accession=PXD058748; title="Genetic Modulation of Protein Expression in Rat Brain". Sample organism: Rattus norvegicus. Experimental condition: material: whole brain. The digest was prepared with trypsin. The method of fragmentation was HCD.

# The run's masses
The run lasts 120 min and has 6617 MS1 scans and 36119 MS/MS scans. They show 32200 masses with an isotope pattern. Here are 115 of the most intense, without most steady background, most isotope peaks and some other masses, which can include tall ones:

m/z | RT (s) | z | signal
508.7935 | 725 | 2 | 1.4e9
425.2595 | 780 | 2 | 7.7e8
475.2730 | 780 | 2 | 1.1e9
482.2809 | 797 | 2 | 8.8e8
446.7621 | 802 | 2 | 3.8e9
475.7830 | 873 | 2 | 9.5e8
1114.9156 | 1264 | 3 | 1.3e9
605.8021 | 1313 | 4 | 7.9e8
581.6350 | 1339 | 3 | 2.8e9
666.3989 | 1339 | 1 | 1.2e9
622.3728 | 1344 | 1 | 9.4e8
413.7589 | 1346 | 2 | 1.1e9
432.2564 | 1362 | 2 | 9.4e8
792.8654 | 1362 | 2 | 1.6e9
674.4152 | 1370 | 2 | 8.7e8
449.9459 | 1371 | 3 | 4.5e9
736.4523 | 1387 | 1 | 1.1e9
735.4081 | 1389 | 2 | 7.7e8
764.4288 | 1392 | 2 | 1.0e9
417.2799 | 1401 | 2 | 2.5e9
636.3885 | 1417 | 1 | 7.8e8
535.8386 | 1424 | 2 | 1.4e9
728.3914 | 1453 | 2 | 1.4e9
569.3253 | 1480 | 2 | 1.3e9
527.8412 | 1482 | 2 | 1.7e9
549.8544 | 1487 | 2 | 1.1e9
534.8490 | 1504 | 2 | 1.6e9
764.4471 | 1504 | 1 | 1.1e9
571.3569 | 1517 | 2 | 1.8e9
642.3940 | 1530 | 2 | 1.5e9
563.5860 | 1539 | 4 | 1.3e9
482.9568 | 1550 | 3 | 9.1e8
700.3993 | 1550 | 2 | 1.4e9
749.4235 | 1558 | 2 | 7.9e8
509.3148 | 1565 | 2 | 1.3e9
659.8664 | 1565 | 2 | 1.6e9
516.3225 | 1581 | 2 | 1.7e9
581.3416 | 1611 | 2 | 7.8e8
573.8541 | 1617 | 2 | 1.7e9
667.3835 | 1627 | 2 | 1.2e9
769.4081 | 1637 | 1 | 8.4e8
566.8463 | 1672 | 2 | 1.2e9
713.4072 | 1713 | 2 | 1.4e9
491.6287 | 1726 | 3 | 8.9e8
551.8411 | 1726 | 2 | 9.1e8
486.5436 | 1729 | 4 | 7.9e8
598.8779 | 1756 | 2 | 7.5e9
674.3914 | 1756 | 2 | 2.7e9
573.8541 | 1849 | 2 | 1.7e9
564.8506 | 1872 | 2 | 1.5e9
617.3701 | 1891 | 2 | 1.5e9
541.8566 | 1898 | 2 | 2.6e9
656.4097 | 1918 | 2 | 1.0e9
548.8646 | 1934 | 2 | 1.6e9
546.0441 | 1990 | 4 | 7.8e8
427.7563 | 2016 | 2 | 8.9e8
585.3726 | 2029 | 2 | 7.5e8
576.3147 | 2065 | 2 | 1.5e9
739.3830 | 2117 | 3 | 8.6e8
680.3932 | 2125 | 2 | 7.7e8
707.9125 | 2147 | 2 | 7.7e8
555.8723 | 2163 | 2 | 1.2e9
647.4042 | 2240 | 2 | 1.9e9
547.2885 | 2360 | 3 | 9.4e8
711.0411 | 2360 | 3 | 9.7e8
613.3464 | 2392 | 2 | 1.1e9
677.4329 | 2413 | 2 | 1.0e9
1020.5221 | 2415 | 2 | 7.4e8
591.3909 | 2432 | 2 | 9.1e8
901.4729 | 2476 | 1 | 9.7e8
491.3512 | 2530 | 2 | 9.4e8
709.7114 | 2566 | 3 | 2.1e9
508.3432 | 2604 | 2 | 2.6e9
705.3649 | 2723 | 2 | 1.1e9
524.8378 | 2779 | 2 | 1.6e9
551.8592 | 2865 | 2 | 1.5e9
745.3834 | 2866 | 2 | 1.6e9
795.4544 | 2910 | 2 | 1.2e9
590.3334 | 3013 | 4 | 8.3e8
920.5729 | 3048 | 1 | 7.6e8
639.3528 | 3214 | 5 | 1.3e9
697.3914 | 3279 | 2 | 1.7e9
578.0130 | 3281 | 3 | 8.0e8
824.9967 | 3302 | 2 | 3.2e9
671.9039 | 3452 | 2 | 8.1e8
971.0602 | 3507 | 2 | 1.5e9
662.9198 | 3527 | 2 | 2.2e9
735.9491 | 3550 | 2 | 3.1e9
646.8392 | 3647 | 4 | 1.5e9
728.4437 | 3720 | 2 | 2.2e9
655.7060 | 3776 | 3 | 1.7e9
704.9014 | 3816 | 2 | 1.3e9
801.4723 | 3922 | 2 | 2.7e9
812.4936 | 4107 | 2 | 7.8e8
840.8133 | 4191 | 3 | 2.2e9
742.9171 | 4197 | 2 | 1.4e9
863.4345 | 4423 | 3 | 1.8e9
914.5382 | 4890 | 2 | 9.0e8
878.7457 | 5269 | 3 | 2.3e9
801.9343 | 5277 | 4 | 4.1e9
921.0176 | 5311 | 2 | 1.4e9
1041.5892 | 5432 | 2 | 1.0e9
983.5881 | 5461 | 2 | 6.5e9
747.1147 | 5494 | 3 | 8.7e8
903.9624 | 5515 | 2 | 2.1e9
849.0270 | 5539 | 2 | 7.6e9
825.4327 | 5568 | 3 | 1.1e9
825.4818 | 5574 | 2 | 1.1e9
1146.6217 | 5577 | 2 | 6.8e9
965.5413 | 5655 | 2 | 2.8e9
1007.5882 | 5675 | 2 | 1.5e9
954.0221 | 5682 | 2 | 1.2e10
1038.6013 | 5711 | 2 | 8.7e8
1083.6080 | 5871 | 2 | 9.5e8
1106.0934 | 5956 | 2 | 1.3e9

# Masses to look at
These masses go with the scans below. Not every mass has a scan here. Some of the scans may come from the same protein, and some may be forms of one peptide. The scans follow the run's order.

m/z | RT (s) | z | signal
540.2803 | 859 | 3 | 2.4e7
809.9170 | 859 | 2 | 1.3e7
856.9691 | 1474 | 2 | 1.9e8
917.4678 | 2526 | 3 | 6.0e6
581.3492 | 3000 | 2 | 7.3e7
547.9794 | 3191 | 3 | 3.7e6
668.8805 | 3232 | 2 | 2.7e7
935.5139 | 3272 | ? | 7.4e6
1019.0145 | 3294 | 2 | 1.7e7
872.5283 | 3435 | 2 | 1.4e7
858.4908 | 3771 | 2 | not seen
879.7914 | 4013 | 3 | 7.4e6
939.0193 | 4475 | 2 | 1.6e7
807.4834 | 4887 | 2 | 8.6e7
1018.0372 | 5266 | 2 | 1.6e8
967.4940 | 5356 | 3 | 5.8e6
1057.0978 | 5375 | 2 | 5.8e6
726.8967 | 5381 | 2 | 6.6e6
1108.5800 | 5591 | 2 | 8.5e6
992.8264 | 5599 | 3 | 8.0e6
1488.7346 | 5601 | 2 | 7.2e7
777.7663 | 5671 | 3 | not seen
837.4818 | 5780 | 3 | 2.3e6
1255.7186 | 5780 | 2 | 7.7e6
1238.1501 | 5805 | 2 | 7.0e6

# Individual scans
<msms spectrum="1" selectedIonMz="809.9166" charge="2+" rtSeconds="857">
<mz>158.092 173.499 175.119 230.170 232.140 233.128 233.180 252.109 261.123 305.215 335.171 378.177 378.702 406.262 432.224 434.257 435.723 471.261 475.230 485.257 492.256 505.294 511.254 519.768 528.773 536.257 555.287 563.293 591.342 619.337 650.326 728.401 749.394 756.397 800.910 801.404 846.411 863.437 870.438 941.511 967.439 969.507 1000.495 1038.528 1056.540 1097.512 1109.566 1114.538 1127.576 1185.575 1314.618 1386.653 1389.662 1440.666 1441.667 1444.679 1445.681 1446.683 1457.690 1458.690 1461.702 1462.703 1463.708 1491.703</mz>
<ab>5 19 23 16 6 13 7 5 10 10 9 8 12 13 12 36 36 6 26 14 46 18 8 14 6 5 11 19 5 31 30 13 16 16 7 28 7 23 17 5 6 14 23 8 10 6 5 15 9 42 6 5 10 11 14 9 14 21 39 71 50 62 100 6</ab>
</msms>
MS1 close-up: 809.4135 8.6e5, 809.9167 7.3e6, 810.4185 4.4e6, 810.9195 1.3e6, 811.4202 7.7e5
Assigned peaks: {"175.119": "y1", "232.140": "y2", "492.256": "y4", "563.293": "y5", "650.326": "y6", "749.394": "y7", "863.437": "y8", "432.224": "y8++", "1000.495": "y9", "1114.538": "y10", "1185.575": "y11", "434.257": "b1", "505.294": "b2", "619.337": "b3", "756.397": "b4", "870.438": "b5", "969.507": "b6", "485.257": "b6++", "1056.540": "b7", "528.773": "b7++", "1127.576": "b8", "158.092": "y1-NH3", "378.177": "y3-NH3", "475.230": "y4-NH3", "846.411": "y8-NH3", "1097.512": "y10-NH3", "1038.528": "b7-H2O", "519.768": "b7-H2O++", "1109.566": "b8-H2O", "555.287": "b8-H2O++", "406.262": "a1", "591.342": "a3", "728.401": "a4", "941.511": "a6", "800.910": "precursor-H2O++", "801.404": "precursor-NH3++", "233.128": "internal PY-CO", "252.109": "internal NH", "261.123": "internal PY", "305.215": "tag ion"}
Best hit: (tmtpro)-EANHNVSAPYGR
Confidence in the match: high, 99%

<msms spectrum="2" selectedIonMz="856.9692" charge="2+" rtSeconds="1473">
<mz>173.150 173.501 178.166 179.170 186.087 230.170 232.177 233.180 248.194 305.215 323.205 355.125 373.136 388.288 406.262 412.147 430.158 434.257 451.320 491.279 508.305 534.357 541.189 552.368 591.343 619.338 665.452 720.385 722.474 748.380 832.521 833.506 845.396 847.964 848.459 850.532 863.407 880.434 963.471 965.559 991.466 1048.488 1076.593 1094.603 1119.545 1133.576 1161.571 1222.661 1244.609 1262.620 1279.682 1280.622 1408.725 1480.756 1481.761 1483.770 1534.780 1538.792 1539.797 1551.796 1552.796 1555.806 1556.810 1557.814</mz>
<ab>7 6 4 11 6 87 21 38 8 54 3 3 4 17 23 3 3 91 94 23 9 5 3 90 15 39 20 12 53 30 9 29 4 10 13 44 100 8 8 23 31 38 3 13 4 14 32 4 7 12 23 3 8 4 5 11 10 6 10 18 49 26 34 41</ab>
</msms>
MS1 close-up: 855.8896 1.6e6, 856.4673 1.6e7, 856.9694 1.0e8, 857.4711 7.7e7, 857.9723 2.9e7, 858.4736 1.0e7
Assigned peaks: {"451.320": "y1", "552.368": "y2", "665.452": "y3", "722.474": "y4", "850.532": "y5", "965.559": "y6", "1094.603": "y7", "1222.661": "y8", "1279.682": "y9", "434.257": "b1", "491.279": "b2", "619.338": "b3", "748.380": "b4", "863.407": "b5", "991.466": "b6", "1048.488": "b7", "1161.571": "b8", "1262.620": "b9", "534.357": "y2-H2O", "832.521": "y5-H2O", "833.506": "y5-NH3", "1076.593": "y7-H2O", "845.396": "b5-H2O", "1244.609": "b9-H2O", "406.262": "a1", "591.343": "a3", "720.385": "a4", "963.471": "a6", "1133.576": "a8", "847.964": "precursor-H2O++", "848.459": "precursor-NH3++", "186.087": "internal GQ", "355.125": "internal QED-H2O", "373.136": "internal QED", "430.158": "internal GQED", "305.215": "tag ion"}
Best hit: (tmtpro)-EGQEDQGLTK(tmtpro)
Confidence in the match: high, 99%

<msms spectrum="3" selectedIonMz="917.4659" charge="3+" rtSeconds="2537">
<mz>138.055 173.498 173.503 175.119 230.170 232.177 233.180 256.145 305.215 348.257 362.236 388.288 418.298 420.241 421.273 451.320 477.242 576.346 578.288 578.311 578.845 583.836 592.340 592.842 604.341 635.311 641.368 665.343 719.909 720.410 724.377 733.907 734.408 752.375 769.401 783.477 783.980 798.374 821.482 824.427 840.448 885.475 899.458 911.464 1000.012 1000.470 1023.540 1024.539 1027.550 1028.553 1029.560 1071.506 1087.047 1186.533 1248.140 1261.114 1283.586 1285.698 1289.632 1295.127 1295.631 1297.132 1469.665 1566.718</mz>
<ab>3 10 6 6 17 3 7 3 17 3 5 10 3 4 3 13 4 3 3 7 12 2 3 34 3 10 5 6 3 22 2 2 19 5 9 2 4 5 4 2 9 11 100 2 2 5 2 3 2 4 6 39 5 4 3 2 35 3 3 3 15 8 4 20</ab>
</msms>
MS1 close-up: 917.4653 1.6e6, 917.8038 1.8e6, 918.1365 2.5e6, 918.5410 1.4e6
Assigned peaks: {"175.119": "y1", "477.242": "y5", "578.288": "y6", "635.311": "y7", "798.374": "y8", "1000.470": "y10", "1071.506": "y11", "1186.533": "y12", "1283.586": "y13", "1469.665": "y14", "1566.718": "y15", "1000.012": "y16++", "362.236": "b1", "578.311": "b3", "665.343": "b4", "752.375": "b5", "592.842": "b6++", "641.368": "b7++", "734.408": "b8++", "840.448": "b10++", "1087.047": "b15++", "583.836": "b6-H2O++", "421.273": "a2", "724.377": "a5", "911.464": "precursor-H2O+++", "305.215": "tag ion"}
Best hit: (tmtpro)-GSESSK(tmtpro)PWPDATTYGTGSASR
Confidence in the match: high, 99%

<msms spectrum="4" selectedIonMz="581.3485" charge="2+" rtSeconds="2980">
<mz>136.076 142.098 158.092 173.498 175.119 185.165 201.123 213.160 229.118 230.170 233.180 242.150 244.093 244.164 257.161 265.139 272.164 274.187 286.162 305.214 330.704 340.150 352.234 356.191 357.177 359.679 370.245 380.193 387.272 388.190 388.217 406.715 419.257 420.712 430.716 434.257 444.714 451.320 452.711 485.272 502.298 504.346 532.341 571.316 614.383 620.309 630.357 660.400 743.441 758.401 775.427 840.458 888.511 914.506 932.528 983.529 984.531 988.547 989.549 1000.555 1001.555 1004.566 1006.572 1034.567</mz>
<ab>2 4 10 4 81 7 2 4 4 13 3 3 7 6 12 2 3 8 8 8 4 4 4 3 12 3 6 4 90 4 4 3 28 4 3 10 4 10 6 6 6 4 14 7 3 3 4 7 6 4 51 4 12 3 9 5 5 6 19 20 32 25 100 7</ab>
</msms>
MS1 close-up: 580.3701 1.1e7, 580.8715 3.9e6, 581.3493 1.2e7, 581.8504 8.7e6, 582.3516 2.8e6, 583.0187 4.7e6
Assigned peaks: {"175.119": "y1", "274.187": "y2", "387.272": "y3", "502.298": "y4", "630.357": "y5", "743.441": "y6", "419.257": "b1", "532.341": "b2", "660.400": "b3", "775.427": "b4", "888.511": "b5", "158.092": "y1-NH3", "257.161": "y2-NH3", "370.245": "y3-NH3", "485.272": "y4-NH3", "758.401": "b4-NH3", "504.346": "a2", "185.165": "internal LV-CO", "201.123": "internal DL-CO", "213.160": "internal LV", "229.118": "internal DL", "242.150": "internal LQ", "244.093": "internal QD", "357.177": "internal LQD", "305.214": "tag ion"}
Best hit: (tmtpro)-NLQDLVR
Confidence in the match: high, 99%

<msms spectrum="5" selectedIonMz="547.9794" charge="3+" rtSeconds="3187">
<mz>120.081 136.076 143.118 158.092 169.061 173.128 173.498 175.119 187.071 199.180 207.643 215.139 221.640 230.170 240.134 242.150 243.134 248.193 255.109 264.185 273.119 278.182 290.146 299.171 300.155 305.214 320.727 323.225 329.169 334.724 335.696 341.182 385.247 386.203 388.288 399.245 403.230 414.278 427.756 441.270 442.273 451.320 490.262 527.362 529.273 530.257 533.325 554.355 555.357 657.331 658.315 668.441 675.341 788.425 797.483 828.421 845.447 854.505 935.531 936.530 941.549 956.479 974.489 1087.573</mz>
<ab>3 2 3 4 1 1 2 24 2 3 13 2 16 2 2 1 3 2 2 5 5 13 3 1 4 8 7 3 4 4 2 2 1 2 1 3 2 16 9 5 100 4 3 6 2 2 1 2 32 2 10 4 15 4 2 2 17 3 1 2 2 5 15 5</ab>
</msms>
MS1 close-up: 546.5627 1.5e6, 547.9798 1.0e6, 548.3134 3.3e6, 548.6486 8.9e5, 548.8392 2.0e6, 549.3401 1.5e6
Assigned peaks: {"175.119": "y1", "290.146": "y2", "403.230": "y3", "490.262": "y4", "675.341": "y6", "788.425": "y7", "845.447": "y8", "974.489": "y9", "1087.573": "y10", "442.273": "b1", "221.640": "b1++", "555.357": "b2", "278.182": "b2++", "668.441": "b3", "334.724": "b3++", "797.483": "b4", "399.245": "b4++", "854.505": "b5", "427.756": "b5++", "158.092": "y1-NH3", "273.119": "y2-NH3", "386.203": "y3-NH3", "529.273": "y5-H2O", "530.257": "y5-NH3", "657.331": "y6-H2O", "658.315": "y6-NH3", "329.169": "y6-H2O++", "828.421": "y8-NH3", "956.479": "y9-H2O", "414.278": "a1", "527.362": "a2", "169.061": "internal EG-H2O", "187.071": "internal EG", "215.139": "internal IE-CO", "242.150": "internal LQ", "243.134": "internal IE", "299.171": "internal GLQ", "300.155": "internal IEG", "305.214": "tag ion"}
Best hit: (tmtpro)-HIIEGLQGSLDR
Confidence in the match: high, 99%

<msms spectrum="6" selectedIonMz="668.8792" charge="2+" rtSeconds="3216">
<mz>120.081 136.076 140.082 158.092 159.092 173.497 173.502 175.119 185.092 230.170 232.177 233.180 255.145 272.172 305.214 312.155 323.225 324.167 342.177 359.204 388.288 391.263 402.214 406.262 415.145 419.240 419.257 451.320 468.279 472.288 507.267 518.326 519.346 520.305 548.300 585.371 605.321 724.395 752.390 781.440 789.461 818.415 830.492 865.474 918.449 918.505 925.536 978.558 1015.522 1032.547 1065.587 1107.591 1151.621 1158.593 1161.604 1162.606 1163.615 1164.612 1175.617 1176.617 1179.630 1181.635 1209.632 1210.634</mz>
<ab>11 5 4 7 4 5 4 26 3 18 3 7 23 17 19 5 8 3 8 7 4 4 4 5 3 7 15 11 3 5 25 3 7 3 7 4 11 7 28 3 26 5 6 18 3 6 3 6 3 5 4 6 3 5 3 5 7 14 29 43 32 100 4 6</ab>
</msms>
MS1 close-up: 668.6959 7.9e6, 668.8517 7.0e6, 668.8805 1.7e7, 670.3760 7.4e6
Assigned peaks: {"175.119": "y1", "272.172": "y2", "359.204": "y3", "472.288": "y4", "585.371": "y5", "789.461": "y7", "918.505": "y8", "419.257": "b1", "548.300": "b2", "605.321": "b3", "752.390": "b4", "865.474": "b5", "978.558": "b6", "1065.587": "b7", "158.092": "y1-NH3", "255.145": "y2-NH3", "342.177": "y3-NH3", "391.263": "a1", "520.305": "a2", "724.395": "a4", "120.081": "imm F", "305.214": "tag ion"}
Best hit: (tmtpro)-NEGFLLSPR
Confidence in the match: high, 99%

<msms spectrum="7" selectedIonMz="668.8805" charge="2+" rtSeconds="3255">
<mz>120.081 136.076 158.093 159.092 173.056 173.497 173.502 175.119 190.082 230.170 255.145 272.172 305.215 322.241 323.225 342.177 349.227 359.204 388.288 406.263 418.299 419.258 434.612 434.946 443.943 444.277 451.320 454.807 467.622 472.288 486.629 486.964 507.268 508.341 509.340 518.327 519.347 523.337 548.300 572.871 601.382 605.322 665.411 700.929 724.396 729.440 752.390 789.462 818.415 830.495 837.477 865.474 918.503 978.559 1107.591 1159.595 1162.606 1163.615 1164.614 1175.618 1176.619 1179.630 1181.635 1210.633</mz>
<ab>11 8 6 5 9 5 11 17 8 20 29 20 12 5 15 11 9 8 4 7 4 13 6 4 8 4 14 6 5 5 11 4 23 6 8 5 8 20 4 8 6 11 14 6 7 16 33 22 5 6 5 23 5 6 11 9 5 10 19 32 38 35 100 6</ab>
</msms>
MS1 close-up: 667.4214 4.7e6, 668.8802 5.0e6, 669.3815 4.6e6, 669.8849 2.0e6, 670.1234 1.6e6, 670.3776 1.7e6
Same precursor as scan 6. The peaks in common include scan 6's b5, b6, y1, y2, y3, y4, y7 and y8.
Assigned peaks: {"175.119": "y1", "272.172": "y2", "359.204": "y3", "472.288": "y4", "789.462": "y7", "918.503": "y8", "419.258": "b1", "548.300": "b2", "605.322": "b3", "752.390": "b4", "865.474": "b5", "978.559": "b6", "158.093": "y1-NH3", "255.145": "y2-NH3", "342.177": "y3-NH3", "724.396": "a4", "837.477": "a5", "120.081": "imm F", "305.215": "tag ion"}
Best hit: (tmtpro)-NEGFLLSPR
Confidence in the match: high, 99%

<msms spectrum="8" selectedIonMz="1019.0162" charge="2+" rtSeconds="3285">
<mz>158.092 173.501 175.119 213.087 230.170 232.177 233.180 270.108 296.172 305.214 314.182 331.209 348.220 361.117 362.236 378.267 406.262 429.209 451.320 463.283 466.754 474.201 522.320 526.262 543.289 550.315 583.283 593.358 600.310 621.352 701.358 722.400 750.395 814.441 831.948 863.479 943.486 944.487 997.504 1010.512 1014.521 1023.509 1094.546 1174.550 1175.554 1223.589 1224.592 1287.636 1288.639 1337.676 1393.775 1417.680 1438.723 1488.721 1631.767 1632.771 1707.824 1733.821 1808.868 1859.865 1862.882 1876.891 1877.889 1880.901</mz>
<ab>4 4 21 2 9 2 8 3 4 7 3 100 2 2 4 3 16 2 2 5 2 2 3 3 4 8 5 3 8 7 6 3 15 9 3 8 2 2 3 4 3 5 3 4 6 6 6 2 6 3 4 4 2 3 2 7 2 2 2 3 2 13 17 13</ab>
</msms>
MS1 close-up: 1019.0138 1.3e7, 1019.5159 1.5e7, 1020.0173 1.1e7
Assigned peaks: {"175.119": "y1", "331.209": "y3", "543.289": "y5", "600.310": "y6", "701.358": "y7", "814.441": "y8", "943.486": "y9", "1014.521": "y10", "1174.550": "y11", "1287.636": "y12", "1631.767": "y16", "406.262": "b1", "463.283": "b2", "550.315": "b3", "621.352": "b4", "750.395": "b5", "863.479": "b6", "1023.509": "b7", "1094.546": "b8", "1223.589": "b9", "158.092": "y1-NH3", "314.182": "y3-NH3", "429.209": "y4-NH3", "526.262": "y5-NH3", "583.283": "y6-NH3", "378.267": "a1", "522.320": "a3", "593.358": "a4", "722.400": "a5", "213.087": "internal PD", "270.108": "internal GPD", "361.117": "internal C(cam)AE", "474.201": "internal AELC(cam)", "305.214": "tag ion", "1224.592": "b9 13C"}
Best hit: (tmtpro)-TGSAELC(cam)AEITGPDGVR
Confidence in the match: high, 99%

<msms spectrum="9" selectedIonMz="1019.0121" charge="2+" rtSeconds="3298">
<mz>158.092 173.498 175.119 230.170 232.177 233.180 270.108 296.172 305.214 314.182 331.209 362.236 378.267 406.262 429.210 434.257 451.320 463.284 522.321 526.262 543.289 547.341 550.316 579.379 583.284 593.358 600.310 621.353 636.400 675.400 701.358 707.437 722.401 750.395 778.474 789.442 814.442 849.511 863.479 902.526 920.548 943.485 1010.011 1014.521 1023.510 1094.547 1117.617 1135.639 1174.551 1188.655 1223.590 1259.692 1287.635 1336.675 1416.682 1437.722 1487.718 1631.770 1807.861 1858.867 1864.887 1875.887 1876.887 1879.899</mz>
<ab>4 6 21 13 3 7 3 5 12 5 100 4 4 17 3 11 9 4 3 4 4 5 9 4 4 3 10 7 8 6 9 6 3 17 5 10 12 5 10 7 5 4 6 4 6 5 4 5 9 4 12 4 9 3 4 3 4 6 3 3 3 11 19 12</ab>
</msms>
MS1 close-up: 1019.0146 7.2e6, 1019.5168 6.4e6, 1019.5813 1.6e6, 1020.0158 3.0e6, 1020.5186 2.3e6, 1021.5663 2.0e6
The same precursor as scan 8 and at about the same time. The peaks in common include scan 8's y6, y7, y8, y9, y10, y11, y12 and y16.
Assigned peaks: {"175.119": "y1", "331.209": "y3", "543.289": "y5", "600.310": "y6", "701.358": "y7", "814.442": "y8", "943.485": "y9", "1014.521": "y10", "1174.551": "y11", "1287.635": "y12", "1416.682": "y13", "1487.718": "y14", "1631.770": "y16", "406.262": "b1", "463.284": "b2", "550.316": "b3", "621.353": "b4", "750.395": "b5", "863.479": "b6", "1023.510": "b7", "1094.547": "b8", "1223.590": "b9", "1336.675": "b10", "1437.722": "b11", "158.092": "y1-NH3", "314.182": "y3-NH3", "429.210": "y4-NH3", "526.262": "y5-NH3", "583.284": "y6-NH3", "378.267": "a1", "522.321": "a3", "593.358": "a4", "722.401": "a5", "1010.011": "precursor-H2O++", "270.108": "internal GPD", "305.214": "tag ion"}
Best hit: (tmtpro)-TGSAELC(cam)AEITGPDGVR
Confidence in the match: high, 99%

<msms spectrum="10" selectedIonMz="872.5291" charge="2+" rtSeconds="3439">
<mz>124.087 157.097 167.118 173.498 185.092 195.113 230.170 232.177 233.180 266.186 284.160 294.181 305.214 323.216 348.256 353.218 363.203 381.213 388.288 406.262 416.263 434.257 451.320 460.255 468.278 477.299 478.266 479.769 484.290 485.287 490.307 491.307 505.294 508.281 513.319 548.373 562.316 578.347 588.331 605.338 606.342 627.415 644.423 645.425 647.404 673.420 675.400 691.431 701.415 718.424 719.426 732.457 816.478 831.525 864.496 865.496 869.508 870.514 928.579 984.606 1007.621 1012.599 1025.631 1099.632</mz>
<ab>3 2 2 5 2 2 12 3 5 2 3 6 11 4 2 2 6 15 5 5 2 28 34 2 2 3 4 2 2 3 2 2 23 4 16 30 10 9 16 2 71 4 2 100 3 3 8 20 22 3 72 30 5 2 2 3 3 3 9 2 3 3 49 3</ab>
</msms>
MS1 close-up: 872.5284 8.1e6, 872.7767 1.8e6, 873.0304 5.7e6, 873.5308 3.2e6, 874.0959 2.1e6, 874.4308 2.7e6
Assigned peaks: {"451.320": "y1", "548.373": "y2", "645.425": "y3", "732.457": "y4", "831.525": "y5", "416.263": "y5++", "928.579": "y6", "1025.631": "y7", "513.319": "y7++", "434.257": "b1", "505.294": "b2", "606.342": "b3", "719.426": "b4", "816.478": "b5", "1012.599": "b7", "1099.632": "b8", "627.415": "y3-H2O", "1007.621": "y7-H2O", "588.331": "b3-H2O", "701.415": "b4-H2O", "406.262": "a1", "477.299": "a2", "578.347": "a3", "691.431": "a4", "984.606": "a7", "157.097": "internal SP-CO", "167.118": "internal PP-CO", "185.092": "internal SP", "195.113": "internal PP", "284.160": "internal PVS", "294.181": "internal PPV", "381.213": "internal PPVS", "478.266": "internal PPVSP", "305.214": "tag ion"}
Best hit: (tmtpro)-EATLPPVSPPK(tmtpro)
Confidence in the match: high, 99%

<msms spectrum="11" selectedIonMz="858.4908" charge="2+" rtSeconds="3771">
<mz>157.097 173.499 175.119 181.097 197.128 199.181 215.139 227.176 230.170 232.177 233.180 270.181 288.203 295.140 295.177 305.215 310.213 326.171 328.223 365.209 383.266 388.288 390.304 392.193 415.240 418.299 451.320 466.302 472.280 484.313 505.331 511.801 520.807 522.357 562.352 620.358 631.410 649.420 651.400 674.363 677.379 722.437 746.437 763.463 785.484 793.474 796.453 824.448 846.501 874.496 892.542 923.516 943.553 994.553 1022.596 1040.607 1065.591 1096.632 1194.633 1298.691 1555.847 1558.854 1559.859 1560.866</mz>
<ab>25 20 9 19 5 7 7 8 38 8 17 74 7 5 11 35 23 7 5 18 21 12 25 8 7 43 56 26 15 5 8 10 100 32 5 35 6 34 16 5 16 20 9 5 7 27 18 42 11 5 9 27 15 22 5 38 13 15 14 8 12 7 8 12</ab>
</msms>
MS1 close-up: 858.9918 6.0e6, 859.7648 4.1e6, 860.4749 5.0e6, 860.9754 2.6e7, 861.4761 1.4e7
Assigned peaks: {"451.320": "y1", "522.357": "y2", "651.400": "y3", "722.437": "y4", "793.474": "y5", "892.542": "y6", "1096.632": "y8", "1298.691": "y10", "418.299": "b1", "505.331": "b2", "620.358": "b3", "677.379": "b4", "824.448": "b5", "923.516": "b6", "994.553": "b7", "1065.591": "b8", "1194.633": "b9", "511.801": "y7-NH3++", "390.304": "a1", "796.453": "a5", "305.215": "tag ion"}
Best hit: (tmtpro)-LSDGFVAAEAK(tmtpro)
Confidence in the match: high, 99%

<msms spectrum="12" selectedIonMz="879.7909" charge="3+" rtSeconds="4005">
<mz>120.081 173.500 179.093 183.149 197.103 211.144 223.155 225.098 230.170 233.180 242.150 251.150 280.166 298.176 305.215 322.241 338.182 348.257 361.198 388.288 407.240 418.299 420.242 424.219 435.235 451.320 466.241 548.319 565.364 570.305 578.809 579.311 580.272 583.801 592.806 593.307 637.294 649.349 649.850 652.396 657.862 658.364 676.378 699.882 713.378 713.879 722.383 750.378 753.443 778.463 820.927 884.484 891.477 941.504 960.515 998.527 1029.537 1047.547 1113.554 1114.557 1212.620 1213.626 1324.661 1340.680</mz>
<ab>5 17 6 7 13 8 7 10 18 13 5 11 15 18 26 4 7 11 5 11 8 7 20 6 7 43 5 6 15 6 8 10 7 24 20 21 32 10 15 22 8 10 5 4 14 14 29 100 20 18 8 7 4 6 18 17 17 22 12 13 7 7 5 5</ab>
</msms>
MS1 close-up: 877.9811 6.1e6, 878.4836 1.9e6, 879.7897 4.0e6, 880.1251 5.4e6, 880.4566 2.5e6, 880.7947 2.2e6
Assigned peaks: {"451.320": "y1", "565.364": "y2", "652.396": "y3", "753.443": "y4", "884.484": "y5", "941.504": "y6", "998.527": "y7", "1113.554": "y8", "1212.620": "y9", "1340.680": "y10", "420.242": "b1", "580.272": "b2", "637.294": "b3", "750.378": "b4", "960.515": "b6", "1047.547": "b7", "592.806": "b8++", "649.349": "b9++", "713.378": "b10++", "583.801": "b8-H2O++", "722.383": "a4", "183.149": "internal IP-CO", "197.103": "internal SH-CO", "211.144": "internal IP", "223.155": "internal HL-CO", "225.098": "internal SH", "242.150": "internal LQ", "251.150": "internal HL", "280.166": "internal PLS-H2O", "298.176": "internal PLS", "338.182": "internal LSH", "435.235": "internal PLSH", "466.241": "internal SHLQ", "548.319": "internal PLSHL", "676.378": "internal PLSHLQ", "305.215": "tag ion", "593.307": "b8++ 13C", "649.850": "b9++ 13C", "713.879": "b10++ 13C", "1114.557": "y8 13C", "1213.626": "y9 13C"}
Best hit: (tmtpro)-DC(cam)GIPLSHLQVDGGMTSNK(tmtpro)
Confidence in the match: high, 99%

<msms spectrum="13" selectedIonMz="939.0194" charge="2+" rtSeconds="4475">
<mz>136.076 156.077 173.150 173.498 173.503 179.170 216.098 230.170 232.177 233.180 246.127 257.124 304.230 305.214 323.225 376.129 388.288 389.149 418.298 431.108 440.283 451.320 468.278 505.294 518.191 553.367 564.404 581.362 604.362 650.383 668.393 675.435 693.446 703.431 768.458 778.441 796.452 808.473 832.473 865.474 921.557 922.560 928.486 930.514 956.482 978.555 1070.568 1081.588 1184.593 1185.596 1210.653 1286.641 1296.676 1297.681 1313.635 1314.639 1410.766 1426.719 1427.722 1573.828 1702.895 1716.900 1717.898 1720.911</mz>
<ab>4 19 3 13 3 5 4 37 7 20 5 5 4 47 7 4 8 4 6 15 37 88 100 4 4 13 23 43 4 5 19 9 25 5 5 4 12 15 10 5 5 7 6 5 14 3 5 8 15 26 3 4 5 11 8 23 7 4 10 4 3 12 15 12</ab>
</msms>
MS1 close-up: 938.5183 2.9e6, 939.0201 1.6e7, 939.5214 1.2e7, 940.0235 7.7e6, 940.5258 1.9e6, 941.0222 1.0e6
Assigned peaks: {"451.320": "y1", "564.404": "y2", "693.446": "y3", "808.473": "y4", "921.557": "y5", "1081.588": "y6", "1296.676": "y8", "468.278": "b1", "581.362": "b2", "668.393": "b3", "796.452": "b4", "956.482": "b5", "1184.593": "b7", "1313.635": "b8", "1426.719": "b9", "675.435": "y3-H2O", "650.383": "b3-H2O", "778.441": "b4-H2O", "440.283": "a1", "553.367": "a2", "768.458": "a4", "928.486": "a5", "930.514": "precursor-NH3++", "216.098": "internal SQ", "376.129": "internal SQC(cam)", "389.149": "internal C(cam)ID", "518.191": "internal C(cam)IDE", "136.076": "imm Y", "305.214": "tag ion"}
Best hit: (tmtpro)-YISQC(cam)IDEIK(tmtpro)
Confidence in the match: high, 99%

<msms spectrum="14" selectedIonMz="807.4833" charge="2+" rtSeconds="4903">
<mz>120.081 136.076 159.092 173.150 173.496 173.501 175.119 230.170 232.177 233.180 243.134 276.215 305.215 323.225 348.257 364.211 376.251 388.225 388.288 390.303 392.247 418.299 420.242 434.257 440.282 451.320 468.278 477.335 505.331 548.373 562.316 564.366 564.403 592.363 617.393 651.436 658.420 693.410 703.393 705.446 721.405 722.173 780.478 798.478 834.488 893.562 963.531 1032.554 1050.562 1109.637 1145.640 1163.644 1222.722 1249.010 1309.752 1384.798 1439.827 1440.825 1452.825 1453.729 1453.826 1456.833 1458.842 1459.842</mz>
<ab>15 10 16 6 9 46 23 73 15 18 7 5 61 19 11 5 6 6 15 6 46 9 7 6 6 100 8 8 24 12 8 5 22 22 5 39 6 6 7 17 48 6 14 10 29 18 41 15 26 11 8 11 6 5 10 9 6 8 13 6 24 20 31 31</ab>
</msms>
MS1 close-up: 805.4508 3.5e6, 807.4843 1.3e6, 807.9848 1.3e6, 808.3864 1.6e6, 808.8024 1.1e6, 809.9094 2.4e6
Assigned peaks: {"451.320": "y1", "564.403": "y2", "651.436": "y3", "780.478": "y4", "893.562": "y5", "1109.637": "y7", "1222.722": "y8", "392.247": "b1", "505.331": "b2", "592.363": "b3", "721.405": "b4", "834.488": "b5", "963.531": "b6", "1050.562": "b7", "1163.644": "b8", "703.393": "b4-H2O", "1032.554": "b7-H2O", "1145.640": "b8-H2O", "477.335": "a2", "564.366": "a3", "693.410": "a4", "798.478": "precursor-H2O++", "243.134": "internal EL", "305.215": "tag ion"}
Best hit: (tmtpro)-SLSELESLK(tmtpro)
Confidence in the match: high, 99%

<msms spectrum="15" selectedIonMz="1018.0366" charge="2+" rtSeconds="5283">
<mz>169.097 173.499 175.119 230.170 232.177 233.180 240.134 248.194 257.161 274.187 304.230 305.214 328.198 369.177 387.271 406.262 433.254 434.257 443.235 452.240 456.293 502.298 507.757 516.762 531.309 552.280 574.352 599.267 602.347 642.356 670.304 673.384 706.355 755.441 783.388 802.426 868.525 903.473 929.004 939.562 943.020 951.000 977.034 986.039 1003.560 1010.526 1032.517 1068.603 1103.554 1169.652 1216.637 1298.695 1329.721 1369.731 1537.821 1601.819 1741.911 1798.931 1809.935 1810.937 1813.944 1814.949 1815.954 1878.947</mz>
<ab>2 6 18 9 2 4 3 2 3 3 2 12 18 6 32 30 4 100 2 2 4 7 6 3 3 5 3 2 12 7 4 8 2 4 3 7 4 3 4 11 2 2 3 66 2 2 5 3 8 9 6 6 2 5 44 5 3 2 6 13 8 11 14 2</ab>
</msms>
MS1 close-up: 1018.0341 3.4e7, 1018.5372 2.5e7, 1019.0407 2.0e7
Assigned peaks: {"175.119": "y1", "274.187": "y2", "387.271": "y3", "502.298": "y4", "706.355": "y6", "1003.560": "y9", "1601.819": "y15", "434.257": "b1", "531.309": "b2", "602.347": "b3", "673.384": "b4", "802.426": "b5", "903.473": "b6", "1032.517": "b7", "1103.554": "b8", "1216.637": "b9", "1329.721": "b10", "257.161": "y2-NH3", "642.356": "y6-CH4SO", "755.441": "y7-CH4SO", "868.525": "y8-CH4SO", "939.562": "y9-CH4SO", "1068.603": "y10-CH4SO", "1169.652": "y11-CH4SO", "1298.695": "y12-CH4SO", "1369.731": "y13-CH4SO", "1537.821": "y15-CH4SO", "406.262": "a1", "574.352": "a3", "986.039": "precursor-CH4SO++", "169.097": "internal PA", "240.134": "internal PAA", "369.177": "internal PAAE", "599.267": "internal PAAETE", "305.214": "tag ion"}
Best hit: (tmtpro)-EPAAETEALLGM(ox)DLVR
Confidence in the match: high, 99%

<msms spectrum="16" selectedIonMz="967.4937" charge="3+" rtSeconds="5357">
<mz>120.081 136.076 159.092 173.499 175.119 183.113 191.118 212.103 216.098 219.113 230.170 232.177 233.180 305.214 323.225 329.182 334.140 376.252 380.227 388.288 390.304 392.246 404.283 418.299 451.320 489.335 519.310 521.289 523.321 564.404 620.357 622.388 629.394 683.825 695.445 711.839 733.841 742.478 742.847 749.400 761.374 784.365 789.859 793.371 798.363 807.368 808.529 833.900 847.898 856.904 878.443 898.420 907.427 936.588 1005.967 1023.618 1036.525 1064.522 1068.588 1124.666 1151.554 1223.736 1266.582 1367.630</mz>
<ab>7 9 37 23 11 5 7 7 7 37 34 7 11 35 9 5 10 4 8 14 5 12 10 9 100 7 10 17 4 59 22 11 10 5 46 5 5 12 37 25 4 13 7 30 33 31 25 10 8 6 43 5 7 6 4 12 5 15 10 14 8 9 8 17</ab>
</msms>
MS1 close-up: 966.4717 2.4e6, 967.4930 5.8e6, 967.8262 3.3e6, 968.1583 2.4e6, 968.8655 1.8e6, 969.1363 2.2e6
Assigned peaks: {"451.320": "y1", "564.404": "y2", "695.445": "y3", "808.529": "y4", "936.588": "y5", "1023.618": "y6", "1124.666": "y7", "1223.736": "y8", "392.246": "b1", "521.289": "b2", "620.357": "b3", "749.400": "b4", "878.443": "b5", "1064.522": "b6", "1151.554": "b7", "1266.582": "b8", "1036.525": "a6", "216.098": "internal SQ", "329.182": "internal SQL", "136.076": "imm Y", "159.092": "imm W", "305.214": "tag ion"}
Best hit: (tmtpro)-SEVEEWSDM(ox)YTVTSQLMLK(tmtpro)
Confidence in the match: high, 99%

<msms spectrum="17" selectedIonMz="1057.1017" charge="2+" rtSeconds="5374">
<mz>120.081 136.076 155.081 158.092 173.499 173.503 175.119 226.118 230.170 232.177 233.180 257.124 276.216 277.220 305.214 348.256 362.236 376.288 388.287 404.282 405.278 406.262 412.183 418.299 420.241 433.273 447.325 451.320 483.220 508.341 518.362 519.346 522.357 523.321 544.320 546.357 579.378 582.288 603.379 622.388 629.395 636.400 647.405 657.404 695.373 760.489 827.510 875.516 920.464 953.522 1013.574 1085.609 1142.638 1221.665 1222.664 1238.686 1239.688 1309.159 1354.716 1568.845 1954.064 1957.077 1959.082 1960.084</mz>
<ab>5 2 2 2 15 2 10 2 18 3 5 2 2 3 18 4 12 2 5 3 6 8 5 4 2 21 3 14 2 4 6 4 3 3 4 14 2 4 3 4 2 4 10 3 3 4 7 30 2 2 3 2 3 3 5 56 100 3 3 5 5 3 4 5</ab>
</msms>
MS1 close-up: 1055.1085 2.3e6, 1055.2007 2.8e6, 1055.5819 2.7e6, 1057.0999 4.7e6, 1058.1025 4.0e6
Assigned peaks: {"175.119": "y1", "544.320": "y5", "657.404": "y6", "827.510": "y8", "1013.574": "y10", "1238.686": "y13", "362.236": "b1", "433.273": "b2", "546.357": "b3", "647.405": "b4", "760.489": "b5", "875.516": "b6", "158.092": "y1-NH3", "1221.665": "y13-NH3", "629.395": "b4-H2O", "405.278": "a2", "518.362": "a3", "226.118": "internal PGA", "257.124": "internal GAQ", "412.183": "internal PGAGE", "483.220": "internal PGAGEA", "305.214": "tag ion"}
Best hit: (tmtpro)-GALTLDPGAGEAVLGAQLR
Confidence in the match: high, 99%

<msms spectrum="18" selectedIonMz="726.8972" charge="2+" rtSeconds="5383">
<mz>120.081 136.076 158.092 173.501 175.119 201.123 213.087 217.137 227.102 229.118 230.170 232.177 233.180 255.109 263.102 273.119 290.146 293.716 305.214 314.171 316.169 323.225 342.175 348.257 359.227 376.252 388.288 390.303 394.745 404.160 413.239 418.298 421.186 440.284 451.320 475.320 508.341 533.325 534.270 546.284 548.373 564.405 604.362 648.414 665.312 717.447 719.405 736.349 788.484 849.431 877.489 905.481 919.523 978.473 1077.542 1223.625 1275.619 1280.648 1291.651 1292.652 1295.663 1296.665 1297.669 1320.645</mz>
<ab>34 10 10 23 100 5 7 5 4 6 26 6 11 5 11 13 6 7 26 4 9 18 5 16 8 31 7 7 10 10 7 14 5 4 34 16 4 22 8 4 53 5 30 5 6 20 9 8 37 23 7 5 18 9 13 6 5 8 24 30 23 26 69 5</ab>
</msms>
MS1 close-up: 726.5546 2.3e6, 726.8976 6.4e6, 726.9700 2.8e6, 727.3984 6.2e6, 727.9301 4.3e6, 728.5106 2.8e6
Assigned peaks: {"175.119": "y1", "290.146": "y2", "421.186": "y3", "534.270": "y4", "665.312": "y5", "736.349": "y6", "849.431": "y7", "978.473": "y8", "1077.542": "y9", "376.252": "b1", "475.320": "b2", "604.362": "b3", "717.447": "b4", "788.484": "b5", "919.523": "b6", "158.092": "y1-NH3", "273.119": "y2-NH3", "404.160": "y3-NH3", "348.257": "a1", "314.171": "internal ELA", "316.169": "internal LAM", "413.239": "internal VELA", "305.214": "tag ion"}
Best hit: (tmtpro)-AVELAMIMDR
Confidence in the match: high, 99%

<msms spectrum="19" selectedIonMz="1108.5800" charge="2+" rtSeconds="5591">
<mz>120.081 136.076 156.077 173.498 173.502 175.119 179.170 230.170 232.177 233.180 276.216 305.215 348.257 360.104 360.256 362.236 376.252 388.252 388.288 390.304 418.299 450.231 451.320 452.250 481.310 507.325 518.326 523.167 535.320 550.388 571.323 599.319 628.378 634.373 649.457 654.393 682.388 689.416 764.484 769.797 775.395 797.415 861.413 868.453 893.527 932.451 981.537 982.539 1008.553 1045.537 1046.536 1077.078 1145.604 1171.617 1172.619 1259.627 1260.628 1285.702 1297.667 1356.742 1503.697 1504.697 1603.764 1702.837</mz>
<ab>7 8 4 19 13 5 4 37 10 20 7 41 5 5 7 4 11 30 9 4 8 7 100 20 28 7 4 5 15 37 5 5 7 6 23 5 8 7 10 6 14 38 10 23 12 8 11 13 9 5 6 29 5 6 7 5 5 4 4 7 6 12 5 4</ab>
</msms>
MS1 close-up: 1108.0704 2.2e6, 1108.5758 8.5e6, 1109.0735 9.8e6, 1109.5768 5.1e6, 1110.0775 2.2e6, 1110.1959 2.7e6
Assigned peaks: {"451.320": "y1", "550.388": "y2", "649.457": "y3", "764.484": "y4", "893.527": "y5", "1008.553": "y6", "1171.617": "y7", "452.250": "b1", "599.319": "b2", "861.413": "b4", "932.451": "b5", "1045.537": "b6", "535.320": "b2-CH4SO", "682.388": "b3-CH4SO", "797.415": "b4-CH4SO", "868.453": "b5-CH4SO", "981.537": "b6-CH4SO", "1259.627": "b8-CH4SO", "1503.697": "b10-CH4SO", "571.323": "a2", "360.104": "internal DED", "523.167": "internal YDED", "120.081": "imm F", "136.076": "imm Y", "305.215": "tag ion", "1046.536": "b6 13C", "1172.619": "y7 13C", "1260.628": "b8-CH4SO 13C"}
Best hit: (tmtpro)-M(ox)FFDALYDEDVVK(tmtpro)
Confidence in the match: high, 99%

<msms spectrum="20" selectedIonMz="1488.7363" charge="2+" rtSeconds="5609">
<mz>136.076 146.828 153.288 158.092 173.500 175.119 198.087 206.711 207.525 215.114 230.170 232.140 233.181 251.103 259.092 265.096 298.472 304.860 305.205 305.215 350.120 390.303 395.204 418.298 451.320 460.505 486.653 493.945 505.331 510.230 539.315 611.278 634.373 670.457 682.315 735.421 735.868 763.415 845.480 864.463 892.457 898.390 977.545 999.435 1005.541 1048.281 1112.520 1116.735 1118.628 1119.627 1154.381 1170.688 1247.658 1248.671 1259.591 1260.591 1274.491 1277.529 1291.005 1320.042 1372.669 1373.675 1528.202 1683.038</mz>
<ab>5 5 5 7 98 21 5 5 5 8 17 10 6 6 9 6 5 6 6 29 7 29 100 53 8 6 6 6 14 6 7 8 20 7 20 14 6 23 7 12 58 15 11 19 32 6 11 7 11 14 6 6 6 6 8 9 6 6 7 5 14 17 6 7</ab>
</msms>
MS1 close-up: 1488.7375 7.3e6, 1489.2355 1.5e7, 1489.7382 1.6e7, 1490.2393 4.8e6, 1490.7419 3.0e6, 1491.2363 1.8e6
Assigned peaks: {"175.119": "y1", "232.140": "y2", "395.204": "y3", "510.230": "y4", "611.278": "y5", "682.315": "y6", "898.390": "y8", "999.435": "y9", "1112.520": "y10", "1259.591": "y11", "1372.669": "y12", "418.298": "b1", "505.331": "b2", "634.373": "b3", "763.415": "b4", "892.457": "b5", "1005.541": "b6", "1118.628": "b7", "1247.658": "b8", "158.092": "y1-NH3", "215.114": "y2-NH3", "390.303": "a1", "735.421": "a4", "864.463": "a5", "977.545": "a6", "259.092": "internal EE", "136.076": "imm Y", "305.215": "tag ion", "1119.627": "b7 13C", "1248.671": "b8 13C", "1260.591": "y11 13C", "1373.675": "y12 13C"}
Best hit: (tmtpro)-LSEEEILENQDLFLTSEATDYGR
Confidence in the match: high, 99%

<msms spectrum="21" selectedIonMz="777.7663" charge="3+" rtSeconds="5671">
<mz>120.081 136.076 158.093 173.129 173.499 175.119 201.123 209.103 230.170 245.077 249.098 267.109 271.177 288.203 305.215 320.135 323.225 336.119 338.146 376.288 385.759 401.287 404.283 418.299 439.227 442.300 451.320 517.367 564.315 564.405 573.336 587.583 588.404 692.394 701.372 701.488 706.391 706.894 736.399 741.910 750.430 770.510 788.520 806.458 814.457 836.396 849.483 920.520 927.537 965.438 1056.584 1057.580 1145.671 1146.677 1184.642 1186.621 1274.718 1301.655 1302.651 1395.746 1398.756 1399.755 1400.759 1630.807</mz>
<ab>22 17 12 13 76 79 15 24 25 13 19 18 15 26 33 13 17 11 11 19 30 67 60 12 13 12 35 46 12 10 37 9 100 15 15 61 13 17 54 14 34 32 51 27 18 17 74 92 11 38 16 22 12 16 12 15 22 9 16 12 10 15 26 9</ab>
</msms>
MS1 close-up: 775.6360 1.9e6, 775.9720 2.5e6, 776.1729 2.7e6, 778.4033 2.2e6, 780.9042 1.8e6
Assigned peaks: {"175.119": "y1", "288.203": "y2", "401.287": "y3", "573.336": "y5", "736.399": "y6", "849.483": "y7", "920.520": "y8", "1057.580": "y9", "1186.621": "y10", "1301.655": "y11", "1630.807": "y14", "404.283": "b1", "517.367": "b2", "588.404": "b3", "701.488": "b4", "788.520": "b5", "1145.671": "b8", "1274.718": "b9", "706.391": "b10++", "741.910": "b11++", "158.093": "y1-NH3", "271.177": "y2-NH3", "770.510": "b5-H2O", "376.288": "a1", "173.129": "internal LS-CO", "201.123": "internal LS", "209.103": "internal HA", "245.077": "internal ED", "249.098": "internal EH-H2O", "267.109": "internal EH", "320.135": "internal EHA-H2O", "336.119": "internal YGD", "338.146": "internal EHA", "136.076": "imm Y", "305.215": "tag ion", "706.894": "b10++ 13C", "1146.677": "b8 13C"}
Best hit: (tmtpro)-VLALSLEDEHALYGDIIR
Confidence in the match: high, 99%

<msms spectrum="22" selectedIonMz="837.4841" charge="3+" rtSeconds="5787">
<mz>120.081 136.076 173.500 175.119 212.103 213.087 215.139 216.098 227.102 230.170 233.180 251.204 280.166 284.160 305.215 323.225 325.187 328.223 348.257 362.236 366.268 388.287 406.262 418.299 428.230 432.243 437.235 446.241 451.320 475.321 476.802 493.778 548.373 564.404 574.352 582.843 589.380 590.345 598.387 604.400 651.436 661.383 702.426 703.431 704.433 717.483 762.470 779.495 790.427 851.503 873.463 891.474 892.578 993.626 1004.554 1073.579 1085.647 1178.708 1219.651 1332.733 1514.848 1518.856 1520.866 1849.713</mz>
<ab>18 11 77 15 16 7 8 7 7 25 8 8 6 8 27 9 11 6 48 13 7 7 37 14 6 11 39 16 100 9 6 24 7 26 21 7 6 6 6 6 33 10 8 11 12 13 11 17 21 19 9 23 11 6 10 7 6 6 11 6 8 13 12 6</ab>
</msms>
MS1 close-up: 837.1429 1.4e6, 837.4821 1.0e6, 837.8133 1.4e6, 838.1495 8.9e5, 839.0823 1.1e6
Assigned peaks: {"451.320": "y1", "564.404": "y2", "651.436": "y3", "779.495": "y4", "892.578": "y5", "993.626": "y6", "1178.708": "y8", "406.262": "b1", "574.352": "b3", "661.383": "b4", "790.427": "b5", "891.474": "b6", "1004.554": "b7", "1219.651": "b9", "1332.733": "b10", "762.470": "y4-NH3", "873.463": "b6-H2O", "1073.579": "b8-H2O", "475.321": "a2", "305.215": "tag ion"}
Best hit: (tmtpro)-TPASETLSQLGQTLQSLK(tmtpro)
Confidence in the match: high, 99%

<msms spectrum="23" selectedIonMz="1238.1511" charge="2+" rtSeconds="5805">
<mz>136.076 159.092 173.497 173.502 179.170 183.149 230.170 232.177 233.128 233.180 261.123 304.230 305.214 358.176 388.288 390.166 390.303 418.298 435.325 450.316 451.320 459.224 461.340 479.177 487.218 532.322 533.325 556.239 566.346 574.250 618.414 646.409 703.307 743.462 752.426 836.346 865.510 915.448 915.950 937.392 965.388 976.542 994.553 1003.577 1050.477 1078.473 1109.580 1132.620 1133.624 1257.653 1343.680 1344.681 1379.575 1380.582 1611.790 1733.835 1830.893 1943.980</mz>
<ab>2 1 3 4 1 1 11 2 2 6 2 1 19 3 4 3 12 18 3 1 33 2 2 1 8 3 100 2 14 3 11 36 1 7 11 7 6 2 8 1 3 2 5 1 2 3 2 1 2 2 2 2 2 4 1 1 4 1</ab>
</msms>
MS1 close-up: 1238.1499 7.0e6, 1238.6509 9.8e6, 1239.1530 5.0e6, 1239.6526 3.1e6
Assigned peaks: {"451.320": "y1", "566.346": "y2", "752.426": "y3", "865.510": "y4", "994.553": "y5", "1109.580": "y6", "1343.680": "y8", "915.448": "y12++", "418.298": "b1", "533.325": "b2", "646.409": "b3", "743.462": "b4", "1003.577": "b6", "1132.620": "b7", "976.542": "y5-H2O", "390.303": "a1", "618.414": "a3", "233.128": "internal PY-CO", "261.123": "internal PY", "358.176": "internal PPY", "390.166": "internal PYE", "479.177": "internal ESFD", "487.218": "internal PPYE", "574.250": "internal PPYES", "136.076": "imm Y", "159.092": "imm W", "305.214": "tag ion", "1133.624": "b7 13C", "1344.681": "y8 13C"}
Best hit: (tmtpro)-LDLPPYESFDELWDK(tmtpro)
Confidence in the match: high, 99%

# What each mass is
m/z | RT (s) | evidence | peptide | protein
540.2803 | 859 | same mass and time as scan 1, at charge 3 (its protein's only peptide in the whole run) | (tmtpro)-EANHNVSAPYGR | Cyfip2 (rests on one peptide)
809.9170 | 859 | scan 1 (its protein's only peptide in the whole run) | (tmtpro)-EANHNVSAPYGR | Cyfip2 (rests on one peptide)
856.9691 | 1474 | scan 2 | (tmtpro)-EGQEDQGLTK(tmtpro) | Ptbp1 (or a close relative)
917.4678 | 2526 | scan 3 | (tmtpro)-GSESSK(tmtpro)PWPDATTYGTGSASR | Thrap3
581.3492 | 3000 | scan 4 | (tmtpro)-NLQDLVR | Ap3d1
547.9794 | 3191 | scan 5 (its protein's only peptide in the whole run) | (tmtpro)-HIIEGLQGSLDR | Kcnab3 (rests on one peptide)
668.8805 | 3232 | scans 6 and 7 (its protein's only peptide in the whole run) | (tmtpro)-NEGFLLSPR | Btbd8 (rests on one peptide)
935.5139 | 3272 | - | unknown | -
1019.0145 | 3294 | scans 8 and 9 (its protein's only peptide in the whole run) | (tmtpro)-TGSAELC(cam)AEITGPDGVR | Trim3 (rests on one peptide)
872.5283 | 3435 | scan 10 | (tmtpro)-EATLPPVSPPK(tmtpro) | Eif4g1
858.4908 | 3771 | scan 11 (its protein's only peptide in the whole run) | (tmtpro)-LSDGFVAAEAK(tmtpro) | Rictor (rests on one peptide)
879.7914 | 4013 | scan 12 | (tmtpro)-DC(cam)GIPLSHLQVDGGMTSNK(tmtpro) | Gk
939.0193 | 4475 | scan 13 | (tmtpro)-YISQC(cam)IDEIK(tmtpro) | Ap3d1
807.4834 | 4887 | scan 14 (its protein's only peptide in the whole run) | (tmtpro)-SLSELESLK(tmtpro) | Osbp (rests on one peptide)
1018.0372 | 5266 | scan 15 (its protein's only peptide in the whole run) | (tmtpro)-EPAAETEALLGM(ox)DLVR | Scrn1 (rests on one peptide)
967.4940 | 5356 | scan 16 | (tmtpro)-SEVEEWSDM(ox)YTVTSQLMLK(tmtpro) | Cadm1
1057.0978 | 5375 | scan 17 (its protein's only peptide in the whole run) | (tmtpro)-GALTLDPGAGEAVLGAQLR | Grin2d (rests on one peptide)
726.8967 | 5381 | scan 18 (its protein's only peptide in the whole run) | (tmtpro)-AVELAMIMDR | Cpeb2 (rests on one peptide)
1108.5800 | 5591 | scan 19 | (tmtpro)-M(ox)FFDALYDEDVVK(tmtpro) | Eif4g1
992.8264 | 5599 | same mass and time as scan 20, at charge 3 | (tmtpro)-LSEEEILENQDLFLTSEATDYGR | Rcn2
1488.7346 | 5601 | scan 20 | (tmtpro)-LSEEEILENQDLFLTSEATDYGR | Rcn2
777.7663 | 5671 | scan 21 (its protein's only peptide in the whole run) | (tmtpro)-VLALSLEDEHALYGDIIR | B3galnt1 (rests on one peptide)
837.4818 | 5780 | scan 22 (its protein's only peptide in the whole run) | (tmtpro)-TPASETLSQLGQTLQSLK(tmtpro) | Nptx1 (rests on one peptide)
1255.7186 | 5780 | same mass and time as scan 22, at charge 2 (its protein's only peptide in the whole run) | (tmtpro)-TPASETLSQLGQTLQSLK(tmtpro) | Nptx1 (rests on one peptide)
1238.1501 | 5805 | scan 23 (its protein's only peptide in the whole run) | (tmtpro)-LDLPPYESFDELWDK(tmtpro) | Nedd4 (rests on one peptide)

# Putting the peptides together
- Scans 4 and 13: 2 peptides of AP-3 complex subunit delta-1 (Ap3d1, F7F0K5). These scans cover residues 17-23 and 35-44 of its 1204 residues.
- Scans 10 and 19: 2 peptides of Eukaryotic translation initiation factor 4 gamma 1 (Eif4g1, D3ZU13). These scans cover residues 1223-1233 and 1543-1555 of its 1599 residues.